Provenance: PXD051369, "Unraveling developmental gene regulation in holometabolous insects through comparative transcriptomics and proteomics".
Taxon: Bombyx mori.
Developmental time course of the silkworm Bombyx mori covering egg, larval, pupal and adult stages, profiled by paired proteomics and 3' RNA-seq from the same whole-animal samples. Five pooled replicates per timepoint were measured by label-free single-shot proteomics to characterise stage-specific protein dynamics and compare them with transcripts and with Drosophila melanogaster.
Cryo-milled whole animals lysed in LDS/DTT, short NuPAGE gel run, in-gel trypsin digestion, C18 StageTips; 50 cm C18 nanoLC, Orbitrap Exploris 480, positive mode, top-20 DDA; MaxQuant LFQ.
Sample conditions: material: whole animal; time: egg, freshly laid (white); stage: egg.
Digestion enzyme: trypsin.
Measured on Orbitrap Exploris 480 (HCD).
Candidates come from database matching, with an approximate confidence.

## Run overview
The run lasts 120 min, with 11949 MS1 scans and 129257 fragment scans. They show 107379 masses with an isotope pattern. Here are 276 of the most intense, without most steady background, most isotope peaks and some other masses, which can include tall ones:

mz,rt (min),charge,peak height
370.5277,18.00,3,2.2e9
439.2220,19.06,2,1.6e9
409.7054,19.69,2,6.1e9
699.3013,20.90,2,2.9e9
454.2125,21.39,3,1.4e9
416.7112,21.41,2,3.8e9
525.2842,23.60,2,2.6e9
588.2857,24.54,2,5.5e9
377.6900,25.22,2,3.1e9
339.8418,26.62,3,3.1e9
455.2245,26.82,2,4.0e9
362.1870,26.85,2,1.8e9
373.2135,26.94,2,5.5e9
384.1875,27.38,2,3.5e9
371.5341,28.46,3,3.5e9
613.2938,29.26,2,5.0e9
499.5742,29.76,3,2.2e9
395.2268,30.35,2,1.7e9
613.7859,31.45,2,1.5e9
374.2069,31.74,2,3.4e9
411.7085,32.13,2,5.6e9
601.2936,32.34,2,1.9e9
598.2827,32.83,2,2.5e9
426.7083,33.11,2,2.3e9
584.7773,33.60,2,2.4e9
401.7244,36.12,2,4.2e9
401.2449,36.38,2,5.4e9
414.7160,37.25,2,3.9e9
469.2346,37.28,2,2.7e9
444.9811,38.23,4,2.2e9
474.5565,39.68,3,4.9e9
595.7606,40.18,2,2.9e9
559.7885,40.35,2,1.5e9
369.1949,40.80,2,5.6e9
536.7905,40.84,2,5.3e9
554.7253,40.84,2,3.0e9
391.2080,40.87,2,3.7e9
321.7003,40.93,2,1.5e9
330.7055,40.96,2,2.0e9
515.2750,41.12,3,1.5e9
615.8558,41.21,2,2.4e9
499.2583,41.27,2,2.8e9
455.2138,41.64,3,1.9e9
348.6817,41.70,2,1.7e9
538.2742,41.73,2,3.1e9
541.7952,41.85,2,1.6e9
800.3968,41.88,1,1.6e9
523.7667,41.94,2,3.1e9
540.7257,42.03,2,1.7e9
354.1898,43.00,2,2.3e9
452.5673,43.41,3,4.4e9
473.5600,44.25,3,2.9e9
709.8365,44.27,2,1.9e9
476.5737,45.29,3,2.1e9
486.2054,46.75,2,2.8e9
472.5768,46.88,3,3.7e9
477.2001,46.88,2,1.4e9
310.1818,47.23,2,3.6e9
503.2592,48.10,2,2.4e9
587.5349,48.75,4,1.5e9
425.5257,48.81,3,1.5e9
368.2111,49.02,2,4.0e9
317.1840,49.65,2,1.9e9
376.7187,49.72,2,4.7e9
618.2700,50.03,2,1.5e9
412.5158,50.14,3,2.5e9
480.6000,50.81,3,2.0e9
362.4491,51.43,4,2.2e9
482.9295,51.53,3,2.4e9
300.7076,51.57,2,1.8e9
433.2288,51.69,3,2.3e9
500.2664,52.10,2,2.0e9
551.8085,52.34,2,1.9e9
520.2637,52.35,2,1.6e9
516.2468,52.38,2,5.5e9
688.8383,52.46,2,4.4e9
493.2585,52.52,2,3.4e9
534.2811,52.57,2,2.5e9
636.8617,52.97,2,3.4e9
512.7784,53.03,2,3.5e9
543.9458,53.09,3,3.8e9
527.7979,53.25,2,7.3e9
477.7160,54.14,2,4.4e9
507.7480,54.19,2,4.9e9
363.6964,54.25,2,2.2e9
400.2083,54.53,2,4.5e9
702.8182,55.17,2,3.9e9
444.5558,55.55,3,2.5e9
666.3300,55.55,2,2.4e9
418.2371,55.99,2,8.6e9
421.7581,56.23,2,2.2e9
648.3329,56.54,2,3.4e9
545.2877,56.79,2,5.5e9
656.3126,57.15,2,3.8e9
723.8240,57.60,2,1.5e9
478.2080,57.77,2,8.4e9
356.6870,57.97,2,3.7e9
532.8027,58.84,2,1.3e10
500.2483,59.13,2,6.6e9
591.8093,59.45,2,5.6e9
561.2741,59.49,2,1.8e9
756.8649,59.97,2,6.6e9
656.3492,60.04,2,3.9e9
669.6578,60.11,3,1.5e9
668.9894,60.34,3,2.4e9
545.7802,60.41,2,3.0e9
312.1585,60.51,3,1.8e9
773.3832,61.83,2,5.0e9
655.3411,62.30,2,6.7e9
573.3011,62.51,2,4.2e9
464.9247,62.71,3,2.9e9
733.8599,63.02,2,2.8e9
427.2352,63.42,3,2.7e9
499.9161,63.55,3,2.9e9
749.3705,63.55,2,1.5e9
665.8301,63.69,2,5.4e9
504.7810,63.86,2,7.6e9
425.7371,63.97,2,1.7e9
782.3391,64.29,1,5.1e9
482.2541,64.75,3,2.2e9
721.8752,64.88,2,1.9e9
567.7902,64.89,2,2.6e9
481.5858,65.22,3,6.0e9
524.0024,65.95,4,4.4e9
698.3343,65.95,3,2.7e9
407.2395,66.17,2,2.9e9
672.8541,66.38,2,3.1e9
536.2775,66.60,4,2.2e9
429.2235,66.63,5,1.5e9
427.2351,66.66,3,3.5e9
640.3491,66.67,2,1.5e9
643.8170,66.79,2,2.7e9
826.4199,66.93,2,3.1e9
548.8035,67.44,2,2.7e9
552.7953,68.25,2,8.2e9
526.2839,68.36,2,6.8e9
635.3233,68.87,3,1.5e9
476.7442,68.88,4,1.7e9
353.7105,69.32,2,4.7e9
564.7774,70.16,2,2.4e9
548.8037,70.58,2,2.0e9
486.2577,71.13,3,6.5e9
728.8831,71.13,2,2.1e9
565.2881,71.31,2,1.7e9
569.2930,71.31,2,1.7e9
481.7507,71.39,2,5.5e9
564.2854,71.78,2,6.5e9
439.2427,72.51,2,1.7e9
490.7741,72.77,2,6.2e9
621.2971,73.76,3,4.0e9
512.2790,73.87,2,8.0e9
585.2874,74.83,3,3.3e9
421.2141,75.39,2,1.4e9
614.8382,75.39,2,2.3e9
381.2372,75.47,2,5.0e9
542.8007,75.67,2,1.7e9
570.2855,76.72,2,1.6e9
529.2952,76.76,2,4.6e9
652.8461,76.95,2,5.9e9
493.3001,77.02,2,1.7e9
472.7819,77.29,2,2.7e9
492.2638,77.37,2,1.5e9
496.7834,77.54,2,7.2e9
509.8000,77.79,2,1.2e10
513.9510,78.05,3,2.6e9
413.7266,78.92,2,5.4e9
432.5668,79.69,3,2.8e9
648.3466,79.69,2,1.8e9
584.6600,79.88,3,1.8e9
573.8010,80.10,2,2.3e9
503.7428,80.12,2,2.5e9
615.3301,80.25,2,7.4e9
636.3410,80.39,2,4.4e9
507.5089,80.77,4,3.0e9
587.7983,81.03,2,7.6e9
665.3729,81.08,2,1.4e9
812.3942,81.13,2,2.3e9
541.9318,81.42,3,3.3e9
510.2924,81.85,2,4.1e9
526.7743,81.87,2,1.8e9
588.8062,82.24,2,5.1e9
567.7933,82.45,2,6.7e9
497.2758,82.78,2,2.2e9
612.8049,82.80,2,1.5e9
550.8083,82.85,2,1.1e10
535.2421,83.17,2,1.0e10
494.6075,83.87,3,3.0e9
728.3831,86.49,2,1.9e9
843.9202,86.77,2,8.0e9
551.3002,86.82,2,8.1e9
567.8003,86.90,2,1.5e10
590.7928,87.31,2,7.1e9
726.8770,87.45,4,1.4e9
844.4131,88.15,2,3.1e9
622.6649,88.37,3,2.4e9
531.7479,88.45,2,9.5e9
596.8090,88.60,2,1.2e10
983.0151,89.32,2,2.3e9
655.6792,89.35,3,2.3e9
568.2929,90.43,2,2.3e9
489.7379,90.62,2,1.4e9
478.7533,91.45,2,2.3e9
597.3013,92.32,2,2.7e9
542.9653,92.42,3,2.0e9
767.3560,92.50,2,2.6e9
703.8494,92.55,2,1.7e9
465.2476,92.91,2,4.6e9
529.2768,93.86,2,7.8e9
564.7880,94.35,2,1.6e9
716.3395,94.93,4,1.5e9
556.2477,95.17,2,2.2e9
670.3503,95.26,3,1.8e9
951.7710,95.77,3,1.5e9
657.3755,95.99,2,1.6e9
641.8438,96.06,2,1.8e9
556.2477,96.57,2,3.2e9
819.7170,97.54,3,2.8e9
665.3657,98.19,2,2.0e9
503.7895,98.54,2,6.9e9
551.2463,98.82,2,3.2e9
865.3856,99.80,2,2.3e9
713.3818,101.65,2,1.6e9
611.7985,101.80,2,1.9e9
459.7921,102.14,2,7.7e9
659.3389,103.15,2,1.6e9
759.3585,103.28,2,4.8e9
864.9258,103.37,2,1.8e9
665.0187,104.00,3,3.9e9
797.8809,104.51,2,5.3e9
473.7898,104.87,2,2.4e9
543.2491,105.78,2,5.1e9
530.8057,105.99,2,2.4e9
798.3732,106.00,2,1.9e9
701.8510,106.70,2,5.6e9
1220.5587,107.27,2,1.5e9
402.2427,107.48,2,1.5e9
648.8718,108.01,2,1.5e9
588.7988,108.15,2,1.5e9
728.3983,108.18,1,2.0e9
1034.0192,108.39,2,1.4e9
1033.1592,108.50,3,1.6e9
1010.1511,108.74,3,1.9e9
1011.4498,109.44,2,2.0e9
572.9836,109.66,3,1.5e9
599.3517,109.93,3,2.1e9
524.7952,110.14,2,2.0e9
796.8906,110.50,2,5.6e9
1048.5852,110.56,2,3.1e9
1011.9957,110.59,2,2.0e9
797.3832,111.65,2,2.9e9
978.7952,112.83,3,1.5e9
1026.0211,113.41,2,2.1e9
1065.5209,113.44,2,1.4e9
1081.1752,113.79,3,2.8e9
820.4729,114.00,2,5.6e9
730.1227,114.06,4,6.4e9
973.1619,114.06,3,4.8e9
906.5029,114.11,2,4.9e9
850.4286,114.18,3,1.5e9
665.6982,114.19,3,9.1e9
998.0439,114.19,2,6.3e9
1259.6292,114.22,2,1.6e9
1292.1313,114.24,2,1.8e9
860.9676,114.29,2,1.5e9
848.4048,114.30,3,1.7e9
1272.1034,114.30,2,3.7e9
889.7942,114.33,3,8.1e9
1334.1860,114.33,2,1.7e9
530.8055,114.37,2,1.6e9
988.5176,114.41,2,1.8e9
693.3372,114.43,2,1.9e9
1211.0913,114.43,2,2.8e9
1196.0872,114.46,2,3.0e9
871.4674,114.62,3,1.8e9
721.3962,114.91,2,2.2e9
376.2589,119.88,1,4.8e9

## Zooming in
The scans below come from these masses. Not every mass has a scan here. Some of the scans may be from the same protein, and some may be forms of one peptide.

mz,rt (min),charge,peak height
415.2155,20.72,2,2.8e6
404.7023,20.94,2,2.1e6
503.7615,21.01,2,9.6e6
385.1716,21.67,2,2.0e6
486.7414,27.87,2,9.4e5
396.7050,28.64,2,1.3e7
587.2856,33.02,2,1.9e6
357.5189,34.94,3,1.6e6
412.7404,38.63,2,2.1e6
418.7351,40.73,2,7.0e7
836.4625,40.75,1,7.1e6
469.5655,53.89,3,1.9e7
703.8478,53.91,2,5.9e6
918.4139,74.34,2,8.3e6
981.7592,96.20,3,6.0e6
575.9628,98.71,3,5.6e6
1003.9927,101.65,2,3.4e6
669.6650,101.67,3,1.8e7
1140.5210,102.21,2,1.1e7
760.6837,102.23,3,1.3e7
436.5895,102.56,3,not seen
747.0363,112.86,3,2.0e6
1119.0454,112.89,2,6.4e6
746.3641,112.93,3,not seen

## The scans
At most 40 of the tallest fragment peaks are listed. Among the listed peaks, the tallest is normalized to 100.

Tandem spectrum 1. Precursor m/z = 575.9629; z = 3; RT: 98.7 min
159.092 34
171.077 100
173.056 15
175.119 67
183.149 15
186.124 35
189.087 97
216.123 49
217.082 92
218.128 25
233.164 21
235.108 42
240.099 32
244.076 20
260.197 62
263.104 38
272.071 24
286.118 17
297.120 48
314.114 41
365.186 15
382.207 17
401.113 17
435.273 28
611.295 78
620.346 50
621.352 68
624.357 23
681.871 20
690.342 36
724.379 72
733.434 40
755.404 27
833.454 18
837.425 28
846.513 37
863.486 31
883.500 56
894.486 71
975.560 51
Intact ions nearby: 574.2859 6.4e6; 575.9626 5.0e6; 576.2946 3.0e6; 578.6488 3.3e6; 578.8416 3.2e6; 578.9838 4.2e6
Ion assignments:
a2+: 189.087
b2+: 217.082
y2+: 260.197
y5+: 620.346
y11++: 624.357
y12++: 681.871
y6+: 733.434
y13++: 755.404
y7+: 846.513
y8+: 975.560
Shortlist:
  TDFDSGKELLC(cam)TVLK, probability 99%
From: Eukaryotic translation initiation factor 5A (eIF5A, Q4F863)

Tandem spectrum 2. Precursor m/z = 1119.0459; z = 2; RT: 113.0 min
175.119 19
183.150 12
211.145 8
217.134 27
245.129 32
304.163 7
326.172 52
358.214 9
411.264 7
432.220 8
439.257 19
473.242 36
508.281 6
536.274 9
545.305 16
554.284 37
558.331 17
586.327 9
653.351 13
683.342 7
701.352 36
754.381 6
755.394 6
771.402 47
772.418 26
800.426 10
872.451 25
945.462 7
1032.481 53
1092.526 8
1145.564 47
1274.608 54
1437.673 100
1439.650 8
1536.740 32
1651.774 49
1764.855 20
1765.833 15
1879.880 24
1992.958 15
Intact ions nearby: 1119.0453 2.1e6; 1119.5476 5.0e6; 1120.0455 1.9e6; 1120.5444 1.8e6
Ion assignments:
y1+: 175.119
PL-CO internal: 183.150
PL internal: 211.145
a2+: 217.134
b2+: 245.129
y2+: 304.163
PLD internal: 326.172
b3+: 358.214
y3+: 432.220
PLDL internal: 439.257
b4+: 473.242
y4+: 545.305
PLDLD internal: 554.284
a5+: 558.331
b5+: 586.327
PLDLDV internal: 653.351
b6-H2O+: 683.342
b6+: 701.352
y6-NH3+: 754.381
y6+: 771.402
b7+: 800.426
y7+: 872.451
y8+: 1032.481
b9+: 1092.526
y9+: 1145.564
y10+: 1274.608
y11+: 1437.673
y12+: 1536.740
y13+: 1651.774
y14+: 1764.855
y15+: 1879.880
y16+: 1992.958
Shortlist:
  FPLDLDVYELC(cam)TPELQER, probability 99%
From: Ubiquitin carboxyl-terminal hydrolase (A0A8R2R0M3)

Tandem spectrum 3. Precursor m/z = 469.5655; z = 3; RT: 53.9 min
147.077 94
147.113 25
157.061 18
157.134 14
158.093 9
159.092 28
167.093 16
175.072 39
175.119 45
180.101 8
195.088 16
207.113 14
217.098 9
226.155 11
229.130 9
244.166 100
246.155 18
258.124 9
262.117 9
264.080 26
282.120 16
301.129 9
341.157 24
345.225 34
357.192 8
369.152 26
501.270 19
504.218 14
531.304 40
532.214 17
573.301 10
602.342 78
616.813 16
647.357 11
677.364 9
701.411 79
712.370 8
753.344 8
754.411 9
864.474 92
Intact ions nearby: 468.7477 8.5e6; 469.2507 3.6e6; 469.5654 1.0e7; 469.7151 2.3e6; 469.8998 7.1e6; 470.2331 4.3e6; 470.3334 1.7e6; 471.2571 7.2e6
Ion assignments:
a2+: 147.077
b2-H2O+: 157.061
y1-NH3+: 158.093
W immonium: 159.092
GH-CO internal: 167.093
b2+: 175.072
y1+: 175.119
GH internal: 195.088
y2-NH3+: 229.130
y2+: 246.155
AW internal: 258.124
SGH internal: 282.120
HY internal: 301.129
y3+: 345.225
VAW internal: 357.192
SSGH internal: 369.152
y8++: 501.270
y4+: 531.304
y10++: 573.301
y5+: 602.342
y11++: 616.813
y6+: 701.411
y7+: 864.474
Shortlist:
  SSSSGHYVAWVAR, probability 99%
From: Ubiquitin carboxyl-terminal hydrolase (A0A8R2R0M3)

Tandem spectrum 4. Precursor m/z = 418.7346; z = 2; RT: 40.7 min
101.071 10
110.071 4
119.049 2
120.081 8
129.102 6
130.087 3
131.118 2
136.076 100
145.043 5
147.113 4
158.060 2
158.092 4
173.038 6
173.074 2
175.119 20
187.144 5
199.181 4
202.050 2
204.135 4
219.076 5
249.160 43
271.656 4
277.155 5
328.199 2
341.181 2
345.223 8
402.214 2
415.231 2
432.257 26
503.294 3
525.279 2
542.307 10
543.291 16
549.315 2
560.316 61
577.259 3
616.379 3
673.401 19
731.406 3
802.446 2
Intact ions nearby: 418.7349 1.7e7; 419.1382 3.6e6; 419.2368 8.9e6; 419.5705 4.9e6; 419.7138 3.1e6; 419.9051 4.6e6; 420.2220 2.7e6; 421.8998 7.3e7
Ion assignments:
Q immonium: 101.071
Y immonium: 136.076
y1-NH3+: 158.092
y1+: 175.119
a2+: 249.160
y5-H2O++: 271.656
b2+: 277.155
y3-NH3+: 328.199
y3+: 345.223
y4-NH3+: 415.231
y4+: 432.257
y5-H2O+: 542.307
y5-NH3+: 543.291
y5+: 560.316
y6+: 673.401
Shortlist:
  YLQSGLR, probability 99%
From: Ubiquitin carboxyl-terminal hydrolase (A0A8R2R0M3)

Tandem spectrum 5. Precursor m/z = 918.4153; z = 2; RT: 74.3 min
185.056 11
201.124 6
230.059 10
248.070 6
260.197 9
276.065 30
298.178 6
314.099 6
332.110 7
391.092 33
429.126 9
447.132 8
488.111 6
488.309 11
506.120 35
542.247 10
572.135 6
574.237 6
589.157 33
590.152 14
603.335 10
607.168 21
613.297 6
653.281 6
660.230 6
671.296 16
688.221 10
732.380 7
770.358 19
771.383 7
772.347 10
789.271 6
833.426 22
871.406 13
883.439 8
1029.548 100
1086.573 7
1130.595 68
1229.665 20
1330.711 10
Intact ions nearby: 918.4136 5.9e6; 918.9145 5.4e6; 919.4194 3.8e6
Ion assignments:
TV internal: 201.124
a2+: 248.070
y2+: 260.197
b2+: 276.065
VTP internal: 298.178
DDT-H2O internal: 314.099
DDT internal: 332.110
b3+: 391.092
b4-H2O+: 488.111
y4+: 488.309
b4+: 506.120
PVTED internal: 542.247
b5-H2O+: 589.157
y5+: 603.335
b5+: 607.168
b6-H2O+: 688.221
y6+: 732.380
b7-H2O+: 789.271
y7+: 833.426
y9+: 1029.548
y10+: 1130.595
y11+: 1229.665
y12+: 1330.711
Shortlist:
  C(cam)DDDTVTPVTEDEVLK, probability 99%
From: Ubiquitin carboxyl-terminal hydrolase (A0A8R2R0M3)

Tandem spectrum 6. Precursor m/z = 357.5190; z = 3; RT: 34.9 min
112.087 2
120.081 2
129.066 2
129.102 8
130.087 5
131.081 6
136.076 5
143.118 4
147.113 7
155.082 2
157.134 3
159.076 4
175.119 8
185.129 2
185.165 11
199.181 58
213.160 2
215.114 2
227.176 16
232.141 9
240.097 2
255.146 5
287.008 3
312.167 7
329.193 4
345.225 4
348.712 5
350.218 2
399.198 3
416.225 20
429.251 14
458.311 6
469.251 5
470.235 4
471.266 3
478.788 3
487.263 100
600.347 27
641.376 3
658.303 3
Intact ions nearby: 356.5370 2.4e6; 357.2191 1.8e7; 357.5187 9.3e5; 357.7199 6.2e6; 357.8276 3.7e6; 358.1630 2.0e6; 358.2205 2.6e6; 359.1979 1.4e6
Ion assignments:
R-NH3 immonium: 112.087
a2+: 143.118
y1+: 175.119
y6+: 658.303
Shortlist:
  VAELSGHMAR, probability 60%
  ERGGGREGPR, probability 5%
The fragments do not clearly separate these candidates.
From: CDC20/Fizzy WD40 domain-containing protein (A0A8R2AQB0), if the peptide is right
Probable co-eluting peptide: LLASGPR [z=2] - b2+ 227.176, y3+ 329.193, y4+ 416.225, y5+ 487.263, y6+ 600.347

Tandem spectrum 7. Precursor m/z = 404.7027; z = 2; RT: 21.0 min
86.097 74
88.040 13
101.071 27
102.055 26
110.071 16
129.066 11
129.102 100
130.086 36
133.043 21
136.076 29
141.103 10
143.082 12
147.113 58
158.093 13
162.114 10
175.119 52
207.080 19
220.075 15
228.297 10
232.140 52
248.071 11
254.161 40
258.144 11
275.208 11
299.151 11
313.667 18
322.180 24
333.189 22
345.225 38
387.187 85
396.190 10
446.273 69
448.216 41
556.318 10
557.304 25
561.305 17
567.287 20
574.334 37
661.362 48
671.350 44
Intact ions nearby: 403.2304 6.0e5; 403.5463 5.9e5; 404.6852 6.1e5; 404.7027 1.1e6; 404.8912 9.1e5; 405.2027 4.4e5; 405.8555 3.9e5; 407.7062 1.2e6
Ion assignments:
L/I immonium: 86.097
Q immonium: 101.071
y1-NH3+: 158.093
y1+: 175.119
a2+: 207.080
y2+: 232.140
y6-H2O++: 322.180
y3+: 345.225
parent-NH3++: 396.190
y4+: 446.273
y5-H2O+: 556.318
y5-NH3+: 557.304
y5+: 574.334
y6+: 661.362
Shortlist:
  M(ox)SQTLGR, probability 99%
From: Ubiquitin carboxyl-terminal hydrolase (A0A8R2R0M3)

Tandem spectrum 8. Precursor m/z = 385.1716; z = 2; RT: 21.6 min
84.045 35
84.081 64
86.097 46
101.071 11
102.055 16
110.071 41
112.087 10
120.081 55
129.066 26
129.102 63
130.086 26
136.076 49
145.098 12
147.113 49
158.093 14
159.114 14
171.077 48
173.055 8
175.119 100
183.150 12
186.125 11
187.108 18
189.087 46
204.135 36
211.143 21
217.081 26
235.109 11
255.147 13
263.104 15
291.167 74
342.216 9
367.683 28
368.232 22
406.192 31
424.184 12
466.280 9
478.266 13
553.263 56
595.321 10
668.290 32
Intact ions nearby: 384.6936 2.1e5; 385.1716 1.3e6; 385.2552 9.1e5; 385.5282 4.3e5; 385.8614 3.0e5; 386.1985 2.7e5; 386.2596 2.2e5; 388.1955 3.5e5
Ion assignments:
K-NH3 immonium: 84.081
F immonium: 120.081
y1-H2O+: 129.102
y1-NH3+: 130.086
y1+: 147.113
y2-H2O+: 186.125
y2-NH3+: 187.108
a2+: 189.087
y2+: 204.135
b2+: 217.081
y3+: 291.167
y4+: 406.192
y5+: 553.263
y6+: 668.290
Shortlist:
  TDFDSGK, probability 99%
From: Eukaryotic translation initiation factor 5A (eIF5A, Q4F863)

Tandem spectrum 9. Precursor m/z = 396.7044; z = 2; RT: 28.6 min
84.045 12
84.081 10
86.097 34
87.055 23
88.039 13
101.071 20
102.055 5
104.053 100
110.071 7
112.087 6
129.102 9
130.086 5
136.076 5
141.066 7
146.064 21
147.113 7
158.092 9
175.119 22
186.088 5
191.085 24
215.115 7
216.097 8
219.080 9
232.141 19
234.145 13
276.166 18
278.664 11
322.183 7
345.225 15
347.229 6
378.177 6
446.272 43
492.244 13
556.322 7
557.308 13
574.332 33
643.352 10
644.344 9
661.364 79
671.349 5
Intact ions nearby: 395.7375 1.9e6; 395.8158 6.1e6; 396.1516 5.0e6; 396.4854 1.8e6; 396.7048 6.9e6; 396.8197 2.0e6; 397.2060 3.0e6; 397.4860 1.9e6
Compared with scan 7, the neutral mass is about 16.00 Da lighter. Shared peaks include that scan's y1+, y2+, y3+, y4+, y5+ and y6+.
Ion assignments:
Q-NH3 immonium: 84.045
L/I immonium: 86.097
Q immonium: 101.071
M immonium: 104.053
R-NH3 immonium: 112.087
y1-NH3+: 158.092
y1+: 175.119
a2+: 191.085
y2-NH3+: 215.115
SQ internal: 216.097
b2+: 219.080
y2+: 232.141
y5-H2O++: 278.664
y6-H2O++: 322.183
y3+: 345.225
y4+: 446.272
y5-H2O+: 556.322
y5-NH3+: 557.308
y5+: 574.332
y6-H2O+: 643.352
y6+: 661.364
Shortlist:
  MSQTLGR, probability 99%
From: Ubiquitin carboxyl-terminal hydrolase (A0A8R2R0M3)

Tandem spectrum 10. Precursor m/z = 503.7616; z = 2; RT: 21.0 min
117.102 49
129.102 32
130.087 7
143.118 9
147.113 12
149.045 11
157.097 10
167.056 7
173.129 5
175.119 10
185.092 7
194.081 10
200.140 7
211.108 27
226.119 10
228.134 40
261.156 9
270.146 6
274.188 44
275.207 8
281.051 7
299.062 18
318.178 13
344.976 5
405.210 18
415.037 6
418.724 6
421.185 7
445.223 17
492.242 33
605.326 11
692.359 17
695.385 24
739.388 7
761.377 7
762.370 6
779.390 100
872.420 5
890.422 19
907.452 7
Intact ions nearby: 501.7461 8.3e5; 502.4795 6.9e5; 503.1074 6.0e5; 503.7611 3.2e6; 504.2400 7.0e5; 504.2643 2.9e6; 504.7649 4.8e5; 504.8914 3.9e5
Ion assignments:
y1-H2O+: 129.102
y1-NH3+: 130.087
y1+: 147.113
a2+: 200.140
b2-NH3+: 211.108
b2+: 228.134
y2+: 261.156
y3+: 318.178
y4+: 405.210
y9-H2O++: 445.223
y5+: 492.242
y6+: 605.326
y7+: 692.359
y8-H2O+: 761.377
y8-NH3+: 762.370
y8+: 779.390
y9-NH3+: 890.422
y9+: 907.452
Shortlist:
  VQSSLSSGNK, probability 99%
From: Ubiquitin carboxyl-terminal hydrolase (A0A8R2R0M3)

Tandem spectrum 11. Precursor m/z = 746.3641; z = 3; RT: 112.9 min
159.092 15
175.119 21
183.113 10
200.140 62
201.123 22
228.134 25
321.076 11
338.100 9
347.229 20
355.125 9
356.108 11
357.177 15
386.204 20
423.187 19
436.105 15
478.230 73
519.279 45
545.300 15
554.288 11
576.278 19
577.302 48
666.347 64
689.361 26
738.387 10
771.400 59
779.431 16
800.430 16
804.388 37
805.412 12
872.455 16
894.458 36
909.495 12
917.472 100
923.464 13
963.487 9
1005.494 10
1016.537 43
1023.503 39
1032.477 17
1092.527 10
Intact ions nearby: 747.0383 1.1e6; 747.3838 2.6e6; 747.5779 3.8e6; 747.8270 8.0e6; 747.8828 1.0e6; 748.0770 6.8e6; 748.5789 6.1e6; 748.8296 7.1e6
Same neutral mass as scan 2, at another charge and at about the same time. Shared peaks include that scan's b7+, b9+, y1+, y4+, y6+, y7+ and y8+.
Ion assignments:
y1+: 175.119
y6++: 386.204
y4+: 545.300
y6+: 771.400
b7+: 800.430
y7+: 872.455
b8+: 963.487
y8+: 1032.477
b9+: 1092.527
Shortlist:
  FPLDLDVYELC(cam)TPELQER, probability 90%
From: Ubiquitin carboxyl-terminal hydrolase (A0A8R2R0M3)

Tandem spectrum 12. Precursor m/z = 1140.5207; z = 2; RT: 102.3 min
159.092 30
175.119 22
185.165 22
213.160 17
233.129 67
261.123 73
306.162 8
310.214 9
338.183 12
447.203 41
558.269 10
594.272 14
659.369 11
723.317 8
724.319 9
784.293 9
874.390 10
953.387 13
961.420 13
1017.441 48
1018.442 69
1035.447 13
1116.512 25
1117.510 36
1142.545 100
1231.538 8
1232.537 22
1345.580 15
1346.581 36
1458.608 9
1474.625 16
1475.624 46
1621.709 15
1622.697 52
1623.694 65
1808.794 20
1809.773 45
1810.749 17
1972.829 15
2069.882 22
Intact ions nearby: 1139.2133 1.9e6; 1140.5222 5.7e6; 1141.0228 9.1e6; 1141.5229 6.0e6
Ion assignments:
W immonium: 159.092
y1+: 175.119
a2+: 185.165
b2+: 213.160
b3+: 310.214
y2+: 338.183
PYW internal: 447.203
y4+: 558.269
PYWF internal: 594.272
PYWFE internal: 723.317
y9+: 1017.441
y10+: 1116.512
y11+: 1231.538
y12+: 1345.580
y13+: 1474.625
Shortlist:
  VLPYWFENDVGSNNSGYYR, probability 99%
From: Ubiquitin carboxyl-terminal hydrolase (A0A8R2R0M3)

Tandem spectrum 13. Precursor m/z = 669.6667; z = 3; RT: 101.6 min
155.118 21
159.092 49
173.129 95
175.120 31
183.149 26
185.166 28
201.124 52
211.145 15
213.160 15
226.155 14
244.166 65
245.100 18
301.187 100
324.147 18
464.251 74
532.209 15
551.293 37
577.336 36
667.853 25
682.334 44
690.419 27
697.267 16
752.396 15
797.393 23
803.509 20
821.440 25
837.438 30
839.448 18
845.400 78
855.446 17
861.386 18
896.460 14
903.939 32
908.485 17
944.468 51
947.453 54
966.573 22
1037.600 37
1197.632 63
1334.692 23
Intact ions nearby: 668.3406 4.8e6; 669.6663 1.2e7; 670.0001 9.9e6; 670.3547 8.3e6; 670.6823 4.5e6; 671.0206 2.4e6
Ion assignments:
W immonium: 159.092
a2+: 173.129
b2+: 201.124
y2-H2O+: 226.155
y2+: 244.166
y3+: 301.187
WH internal: 324.147
y4+: 464.251
y5+: 577.336
y11++: 667.853
y6+: 690.419
y7+: 803.509
y16++: 903.939
y17++: 947.453
y8+: 966.573
y9+: 1037.600
y10+: 1197.632
y11+: 1334.692
Shortlist:
  LSGGGDWHC(cam)AYLLLYGPK, probability 99%
From: Ubiquitin carboxyl-terminal hydrolase (A0A8R2R0M3)
Probable co-eluting peptide: IVSM(ox)HALSPIVYMNYVR [z=3] - y1+ 175.120, b2+ 213.160, y4+ 551.293, y5+ 682.334, y6+ 845.400, b8+ 855.446, y7+ 944.468

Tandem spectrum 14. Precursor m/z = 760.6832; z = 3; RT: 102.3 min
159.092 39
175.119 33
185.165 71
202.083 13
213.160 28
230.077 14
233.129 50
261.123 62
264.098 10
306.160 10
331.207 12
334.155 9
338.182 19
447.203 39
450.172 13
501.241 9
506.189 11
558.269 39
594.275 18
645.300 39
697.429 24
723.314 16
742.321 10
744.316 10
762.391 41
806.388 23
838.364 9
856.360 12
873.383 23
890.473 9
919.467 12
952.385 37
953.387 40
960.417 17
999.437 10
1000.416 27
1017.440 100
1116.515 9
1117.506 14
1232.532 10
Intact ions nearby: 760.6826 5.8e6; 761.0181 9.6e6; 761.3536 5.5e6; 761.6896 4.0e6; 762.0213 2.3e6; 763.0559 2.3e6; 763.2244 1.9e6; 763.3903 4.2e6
The same neutral mass as scan 12, at another charge and at about the same time. Recurring here: scan 12's b2+, y1+, y2+, y4+, y9+ and y10+.
Ion assignments:
W immonium: 159.092
y1+: 175.119
a2+: 185.165
SN internal: 202.083
b2+: 213.160
ND internal: 230.077
PY-CO internal: 233.129
PY internal: 261.123
WF-CO internal: 306.160
WF internal: 334.155
y2+: 338.182
PYW internal: 447.203
y3+: 501.241
FEND internal: 506.189
y4+: 558.269
PYWF internal: 594.275
y5+: 645.300
PYWFE internal: 723.314
y6-NH3+: 742.321
y7-NH3+: 856.360
y7+: 873.383
y8+: 960.417
y9-H2O+: 999.437
y9-NH3+: 1000.416
y9+: 1017.440
y10+: 1116.515
Shortlist:
  VLPYWFENDVGSNNSGYYR, probability 99%
From: Ubiquitin carboxyl-terminal hydrolase (A0A8R2R0M3)

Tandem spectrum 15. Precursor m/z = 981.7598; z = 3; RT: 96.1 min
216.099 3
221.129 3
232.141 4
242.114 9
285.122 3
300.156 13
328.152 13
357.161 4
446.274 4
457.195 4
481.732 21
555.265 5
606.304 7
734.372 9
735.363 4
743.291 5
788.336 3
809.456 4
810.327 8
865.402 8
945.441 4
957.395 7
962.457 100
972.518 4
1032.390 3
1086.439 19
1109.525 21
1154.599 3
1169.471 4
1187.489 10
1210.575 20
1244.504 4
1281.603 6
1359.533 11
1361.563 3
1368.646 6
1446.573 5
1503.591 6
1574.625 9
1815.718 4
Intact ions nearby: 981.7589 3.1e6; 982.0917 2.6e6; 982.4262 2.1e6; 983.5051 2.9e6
Ion assignments:
SGA internal: 216.099
PMQ internal: 357.161
y4+: 446.274
y8++: 481.732
y9++: 555.265
y5+: 606.304
y6+: 734.372
y7+: 865.402
y8-NH3+: 945.441
y8+: 962.457
y9+: 1109.525
b22++: 1169.471
y10+: 1210.575
y11+: 1281.603
y12+: 1368.646
Shortlist:
  (carb)-GDIEDTHFETGDSGASATFPMQC(cam)SALR, probability 35%
From: Eukaryotic translation initiation factor 5A (eIF5A, Q4F863), if the peptide is right

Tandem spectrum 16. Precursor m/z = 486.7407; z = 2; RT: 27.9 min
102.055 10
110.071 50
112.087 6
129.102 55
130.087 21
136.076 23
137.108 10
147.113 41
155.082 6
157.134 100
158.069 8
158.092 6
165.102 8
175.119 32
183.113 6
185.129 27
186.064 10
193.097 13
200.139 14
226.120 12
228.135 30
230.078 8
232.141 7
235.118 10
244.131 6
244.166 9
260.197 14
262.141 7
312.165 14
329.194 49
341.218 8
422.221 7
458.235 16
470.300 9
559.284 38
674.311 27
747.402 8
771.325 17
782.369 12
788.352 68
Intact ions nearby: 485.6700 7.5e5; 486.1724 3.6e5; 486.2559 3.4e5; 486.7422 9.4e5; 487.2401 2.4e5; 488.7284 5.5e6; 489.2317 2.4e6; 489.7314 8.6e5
Ion assignments:
E immonium: 102.055
R-NH3 immonium: 112.087
PG internal: 155.082
a2+: 157.134
y1-NH3+: 158.092
y1+: 175.119
b2+: 185.129
LN-CO internal: 200.139
LN internal: 228.135
ND internal: 230.078
y2+: 232.141
y3-NH3+: 312.165
y3+: 329.194
y4+: 458.235
y5+: 559.284
y6+: 674.311
y7-NH3+: 771.325
y7+: 788.352
Shortlist:
  ALNDTEPGR, probability 99%
From: CDC20/Fizzy WD40 domain-containing protein (A0A8R2AQB0)

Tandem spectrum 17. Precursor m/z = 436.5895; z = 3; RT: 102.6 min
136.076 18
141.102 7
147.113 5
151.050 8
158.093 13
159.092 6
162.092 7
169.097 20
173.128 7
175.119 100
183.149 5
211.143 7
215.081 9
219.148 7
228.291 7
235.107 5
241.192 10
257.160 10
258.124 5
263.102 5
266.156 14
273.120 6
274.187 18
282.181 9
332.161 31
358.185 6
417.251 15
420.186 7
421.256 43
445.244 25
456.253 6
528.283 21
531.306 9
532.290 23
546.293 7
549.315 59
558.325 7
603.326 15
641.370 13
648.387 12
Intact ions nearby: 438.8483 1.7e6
Ion assignments:
Y immonium: 136.076
PA-CO internal: 141.102
y1-NH3+: 158.093
PA internal: 169.097
y1+: 175.119
a2+: 183.149
b2+: 211.143
AY internal: 235.107
y2-NH3+: 257.160
y2+: 274.187
b3+: 282.181
PAY internal: 332.161
a4+: 417.251
y3+: 421.256
b4+: 445.244
y4-H2O+: 531.306
y4-NH3+: 532.290
PAYLT internal: 546.293
y4+: 549.315
b5+: 558.325
b6-H2O+: 641.370
y5+: 648.387
Shortlist:
  LPAYLTVQFVR as its M+1 isotope, probability 99%
From: Ubiquitin carboxyl-terminal hydrolase (A0A8R2R0M3)

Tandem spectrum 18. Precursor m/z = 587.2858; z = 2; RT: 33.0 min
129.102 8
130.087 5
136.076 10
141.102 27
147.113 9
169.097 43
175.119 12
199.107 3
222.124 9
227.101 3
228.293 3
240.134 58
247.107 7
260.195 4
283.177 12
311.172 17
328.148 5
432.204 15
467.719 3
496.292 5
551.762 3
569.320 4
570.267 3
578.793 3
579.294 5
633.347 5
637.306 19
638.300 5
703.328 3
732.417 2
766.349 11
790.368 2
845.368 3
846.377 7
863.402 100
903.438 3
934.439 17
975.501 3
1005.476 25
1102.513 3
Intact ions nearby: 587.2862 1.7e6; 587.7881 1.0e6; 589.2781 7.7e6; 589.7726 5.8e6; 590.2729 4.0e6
Ion assignments:
Y immonium: 136.076
a2+: 141.102
b2+: 169.097
y1+: 175.119
PE-CO internal: 199.107
b3-H2O+: 222.124
PE internal: 227.101
b3+: 240.134
a4+: 283.177
b4+: 311.172
y7++: 432.204
y8++: 467.719
y5+: 637.306
y6+: 766.349
y7-NH3+: 846.377
y7+: 863.402
y8+: 934.439
y9+: 1005.476
Shortlist:
  APAAPEGYQNR, probability 99%
From: CDC20/Fizzy WD40 domain-containing protein (A0A8R2AQB0)

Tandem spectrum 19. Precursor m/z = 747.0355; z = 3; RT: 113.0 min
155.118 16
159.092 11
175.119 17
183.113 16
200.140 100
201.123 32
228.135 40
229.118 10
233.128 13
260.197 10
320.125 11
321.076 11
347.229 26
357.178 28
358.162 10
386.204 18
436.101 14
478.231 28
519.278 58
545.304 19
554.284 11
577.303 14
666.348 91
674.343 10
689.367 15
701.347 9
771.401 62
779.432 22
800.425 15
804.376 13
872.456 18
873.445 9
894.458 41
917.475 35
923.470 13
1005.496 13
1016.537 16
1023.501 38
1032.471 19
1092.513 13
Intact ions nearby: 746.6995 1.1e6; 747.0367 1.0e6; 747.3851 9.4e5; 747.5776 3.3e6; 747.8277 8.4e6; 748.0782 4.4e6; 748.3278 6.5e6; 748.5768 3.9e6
Ion assignments:
y1+: 175.119
y6++: 386.204
y4+: 545.304
PLDLD internal: 554.284
y5+: 674.343
b6+: 701.347
y6+: 771.401
b7+: 800.425
y7+: 872.456
y8+: 1032.471
b9+: 1092.513
Shortlist:
  FPLDLDVYELC(cam)TPELQER as its M+2 isotope, probability 99%
From: Ubiquitin carboxyl-terminal hydrolase (A0A8R2R0M3)

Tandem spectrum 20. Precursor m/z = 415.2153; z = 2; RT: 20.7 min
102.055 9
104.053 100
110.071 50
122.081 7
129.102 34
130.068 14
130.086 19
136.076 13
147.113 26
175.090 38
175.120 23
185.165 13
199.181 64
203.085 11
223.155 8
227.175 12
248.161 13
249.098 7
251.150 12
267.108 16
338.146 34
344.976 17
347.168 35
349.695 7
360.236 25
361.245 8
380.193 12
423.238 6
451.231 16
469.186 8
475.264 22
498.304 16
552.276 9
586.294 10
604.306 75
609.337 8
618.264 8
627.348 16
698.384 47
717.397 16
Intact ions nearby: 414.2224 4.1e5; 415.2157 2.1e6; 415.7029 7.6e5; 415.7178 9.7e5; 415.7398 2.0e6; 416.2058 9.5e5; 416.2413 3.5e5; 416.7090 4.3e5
Ion assignments:
E immonium: 102.055
M immonium: 104.053
H immonium: 110.071
y1-H2O+: 129.102
y1-NH3+: 130.086
y1+: 147.113
a2+: 175.090
b2+: 203.085
HI-CO internal: 223.155
y2+: 248.161
EH-H2O internal: 249.098
HI internal: 251.150
EH internal: 267.108
AEH internal: 338.146
y6++: 349.695
y3+: 361.245
EHI internal: 380.193
AEHI internal: 451.231
b4+: 469.186
y4+: 498.304
y5-H2O+: 609.337
y5+: 627.348
y6+: 698.384
Shortlist:
  MAEHITK, probability 99%
From: Ubiquitin carboxyl-terminal hydrolase (A0A8R2R0M3)

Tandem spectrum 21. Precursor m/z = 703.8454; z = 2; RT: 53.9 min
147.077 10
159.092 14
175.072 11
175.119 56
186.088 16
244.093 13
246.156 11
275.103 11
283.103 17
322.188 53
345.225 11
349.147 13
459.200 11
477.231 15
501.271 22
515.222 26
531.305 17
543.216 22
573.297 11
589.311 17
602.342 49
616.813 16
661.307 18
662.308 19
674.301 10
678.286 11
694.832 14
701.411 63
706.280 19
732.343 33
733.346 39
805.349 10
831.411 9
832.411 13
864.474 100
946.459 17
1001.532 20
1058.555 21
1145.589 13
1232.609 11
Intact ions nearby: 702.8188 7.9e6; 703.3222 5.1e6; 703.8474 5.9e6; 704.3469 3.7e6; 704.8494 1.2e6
The same neutral mass as scan 3, in a different charge state and at about the same time. Recurring here: scan 3's y3+, y4+, y5+, y6+, y7+, y8++, y10++ and y11++.
Ion assignments:
a2+: 147.077
W immonium: 159.092
b2+: 175.072
y1+: 175.119
b3-H2O+: 244.093
y2+: 246.156
y3+: 345.225
y8++: 501.271
a6+: 515.222
y4+: 531.305
b6+: 543.216
y10++: 573.297
y5+: 602.342
y11++: 616.813
a7+: 678.286
y6+: 701.411
b7+: 706.280
b8+: 805.349
y7+: 864.474
y8+: 1001.532
y9+: 1058.555
y10+: 1145.589
y11+: 1232.609
Shortlist:
  SSSSGHYVAWVAR, probability 99%
From: Ubiquitin carboxyl-terminal hydrolase (A0A8R2R0M3)

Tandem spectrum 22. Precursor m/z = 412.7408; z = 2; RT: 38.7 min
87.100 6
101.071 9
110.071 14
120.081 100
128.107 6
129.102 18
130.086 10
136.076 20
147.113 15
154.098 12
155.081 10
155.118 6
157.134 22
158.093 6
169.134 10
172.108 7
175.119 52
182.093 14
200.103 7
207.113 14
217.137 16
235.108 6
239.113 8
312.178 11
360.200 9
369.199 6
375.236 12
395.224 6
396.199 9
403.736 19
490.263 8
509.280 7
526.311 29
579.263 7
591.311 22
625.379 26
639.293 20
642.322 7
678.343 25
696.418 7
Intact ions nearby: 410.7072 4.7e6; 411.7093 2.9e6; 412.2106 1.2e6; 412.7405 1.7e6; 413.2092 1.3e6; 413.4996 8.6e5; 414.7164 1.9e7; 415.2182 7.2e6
Ion assignments:
a1+: 101.071
H immonium: 110.071
y1-NH3+: 158.093
a2+: 172.108
y1+: 175.119
b2-H2O+: 182.093
b2+: 200.103
y2+: 312.178
y3-NH3+: 396.199
parent-H2O++: 403.736
y4-NH3+: 509.280
y4+: 526.311
y5+: 625.379
y6+: 696.418
Shortlist:
  QAVLTHR, probability 99%
From: Ubiquitin carboxyl-terminal hydrolase (A0A8R2R0M3)

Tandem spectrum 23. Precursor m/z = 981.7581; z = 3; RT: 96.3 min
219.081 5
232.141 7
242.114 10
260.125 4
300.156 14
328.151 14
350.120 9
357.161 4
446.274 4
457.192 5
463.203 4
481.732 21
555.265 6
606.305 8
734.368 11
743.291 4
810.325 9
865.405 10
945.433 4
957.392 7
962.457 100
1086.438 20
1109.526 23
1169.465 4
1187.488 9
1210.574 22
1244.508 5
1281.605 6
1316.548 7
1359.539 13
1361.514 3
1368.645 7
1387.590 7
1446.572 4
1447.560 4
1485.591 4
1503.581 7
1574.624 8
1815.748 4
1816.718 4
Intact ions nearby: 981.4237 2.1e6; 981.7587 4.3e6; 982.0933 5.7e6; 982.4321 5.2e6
Ion assignments:
SAT-H2O internal: 242.114
SAT internal: 260.125
PMQ internal: 357.161
y4+: 446.274
y8++: 481.732
y9++: 555.265
y5+: 606.305
y6+: 734.368
y7+: 865.405
y8-NH3+: 945.433
y8+: 962.457
y9+: 1109.526
y10+: 1210.574
y11+: 1281.605
y12+: 1368.645
b13+: 1447.560
b18-H2O+: 1816.718
Shortlist:
  (carb)-GDIEDTHFETGDSGASATFPMQC(cam)SALR, probability 30%
From: Eukaryotic translation initiation factor 5A (eIF5A, Q4F863), if the peptide is right

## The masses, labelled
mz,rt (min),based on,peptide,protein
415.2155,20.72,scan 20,MAEHITK,Ubiquitin carboxyl-terminal hydrolase (A0A8R2R0M3)
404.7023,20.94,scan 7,M(ox)SQTLGR,Ubiquitin carboxyl-terminal hydrolase (A0A8R2R0M3)
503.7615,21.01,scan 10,VQSSLSSGNK,Ubiquitin carboxyl-terminal hydrolase (A0A8R2R0M3)
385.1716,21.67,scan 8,TDFDSGK,eIF5A
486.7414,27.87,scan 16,ALNDTEPGR,CDC20/Fizzy WD40 domain-containing protein (A0A8R2AQB0)
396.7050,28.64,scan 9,MSQTLGR,Ubiquitin carboxyl-terminal hydrolase (A0A8R2R0M3)
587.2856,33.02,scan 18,APAAPEGYQNR,CDC20/Fizzy WD40 domain-containing protein (A0A8R2AQB0)
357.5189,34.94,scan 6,VAELSGHMAR (uncertain),"CDC20/Fizzy WD40 domain-containing protein (A0A8R2AQB0), if the peptide is right"
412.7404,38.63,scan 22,QAVLTHR,Ubiquitin carboxyl-terminal hydrolase (A0A8R2R0M3)
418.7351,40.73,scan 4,YLQSGLR,Ubiquitin carboxyl-terminal hydrolase (A0A8R2R0M3)
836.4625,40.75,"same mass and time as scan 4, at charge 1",YLQSGLR,Ubiquitin carboxyl-terminal hydrolase (A0A8R2R0M3)
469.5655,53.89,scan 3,SSSSGHYVAWVAR,Ubiquitin carboxyl-terminal hydrolase (A0A8R2R0M3)
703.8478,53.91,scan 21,SSSSGHYVAWVAR,Ubiquitin carboxyl-terminal hydrolase (A0A8R2R0M3)
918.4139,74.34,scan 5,C(cam)DDDTVTPVTEDEVLK,Ubiquitin carboxyl-terminal hydrolase (A0A8R2R0M3)
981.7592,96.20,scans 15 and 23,(carb)-GDIEDTHFETGDSGASATFPMQC(cam)SALR (only a guess),"eIF5A, if the peptide is right"
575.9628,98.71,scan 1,TDFDSGKELLC(cam)TVLK,eIF5A
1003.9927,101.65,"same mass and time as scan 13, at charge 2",LSGGGDWHC(cam)AYLLLYGPK,Ubiquitin carboxyl-terminal hydrolase (A0A8R2R0M3)
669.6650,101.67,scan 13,LSGGGDWHC(cam)AYLLLYGPK,Ubiquitin carboxyl-terminal hydrolase (A0A8R2R0M3)
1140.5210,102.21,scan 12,VLPYWFENDVGSNNSGYYR,Ubiquitin carboxyl-terminal hydrolase (A0A8R2R0M3)
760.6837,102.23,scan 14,VLPYWFENDVGSNNSGYYR,Ubiquitin carboxyl-terminal hydrolase (A0A8R2R0M3)
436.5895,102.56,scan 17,LPAYLTVQFVR as its M+1 isotope,Ubiquitin carboxyl-terminal hydrolase (A0A8R2R0M3)
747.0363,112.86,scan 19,FPLDLDVYELC(cam)TPELQER as its M+2 isotope,Ubiquitin carboxyl-terminal hydrolase (A0A8R2R0M3)
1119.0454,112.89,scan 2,FPLDLDVYELC(cam)TPELQER,Ubiquitin carboxyl-terminal hydrolase (A0A8R2R0M3)
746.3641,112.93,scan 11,FPLDLDVYELC(cam)TPELQER,Ubiquitin carboxyl-terminal hydrolase (A0A8R2R0M3)

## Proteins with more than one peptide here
- Scans 1 and 8: 2 peptides of Eukaryotic translation initiation factor 5A (eIF5A, Q4F863). These scans cover residues 128-142 of its 160 residues. Scans 15 and 23 may belong here too.
- Scans 2, 3, 4, 5, 7, 9, 10, 11, 12, 13, 14, 17, 19, 20, 21 and 22: 11 peptides of Ubiquitin carboxyl-terminal hydrolase (A0A8R2R0M3). These scans cover residues 287-293, 296-309, 322-332, 351-368, 384-393, 406-424, 426-432, 435-447 and 454-487 of its 517 residues.
- Scans 16 and 18: 2 peptides of CDC20/Fizzy WD40 domain-containing protein (A0A8R2AQB0). These scans cover residues 159-167 and 175-185 of its 540 residues. Scan 6 may belong here too.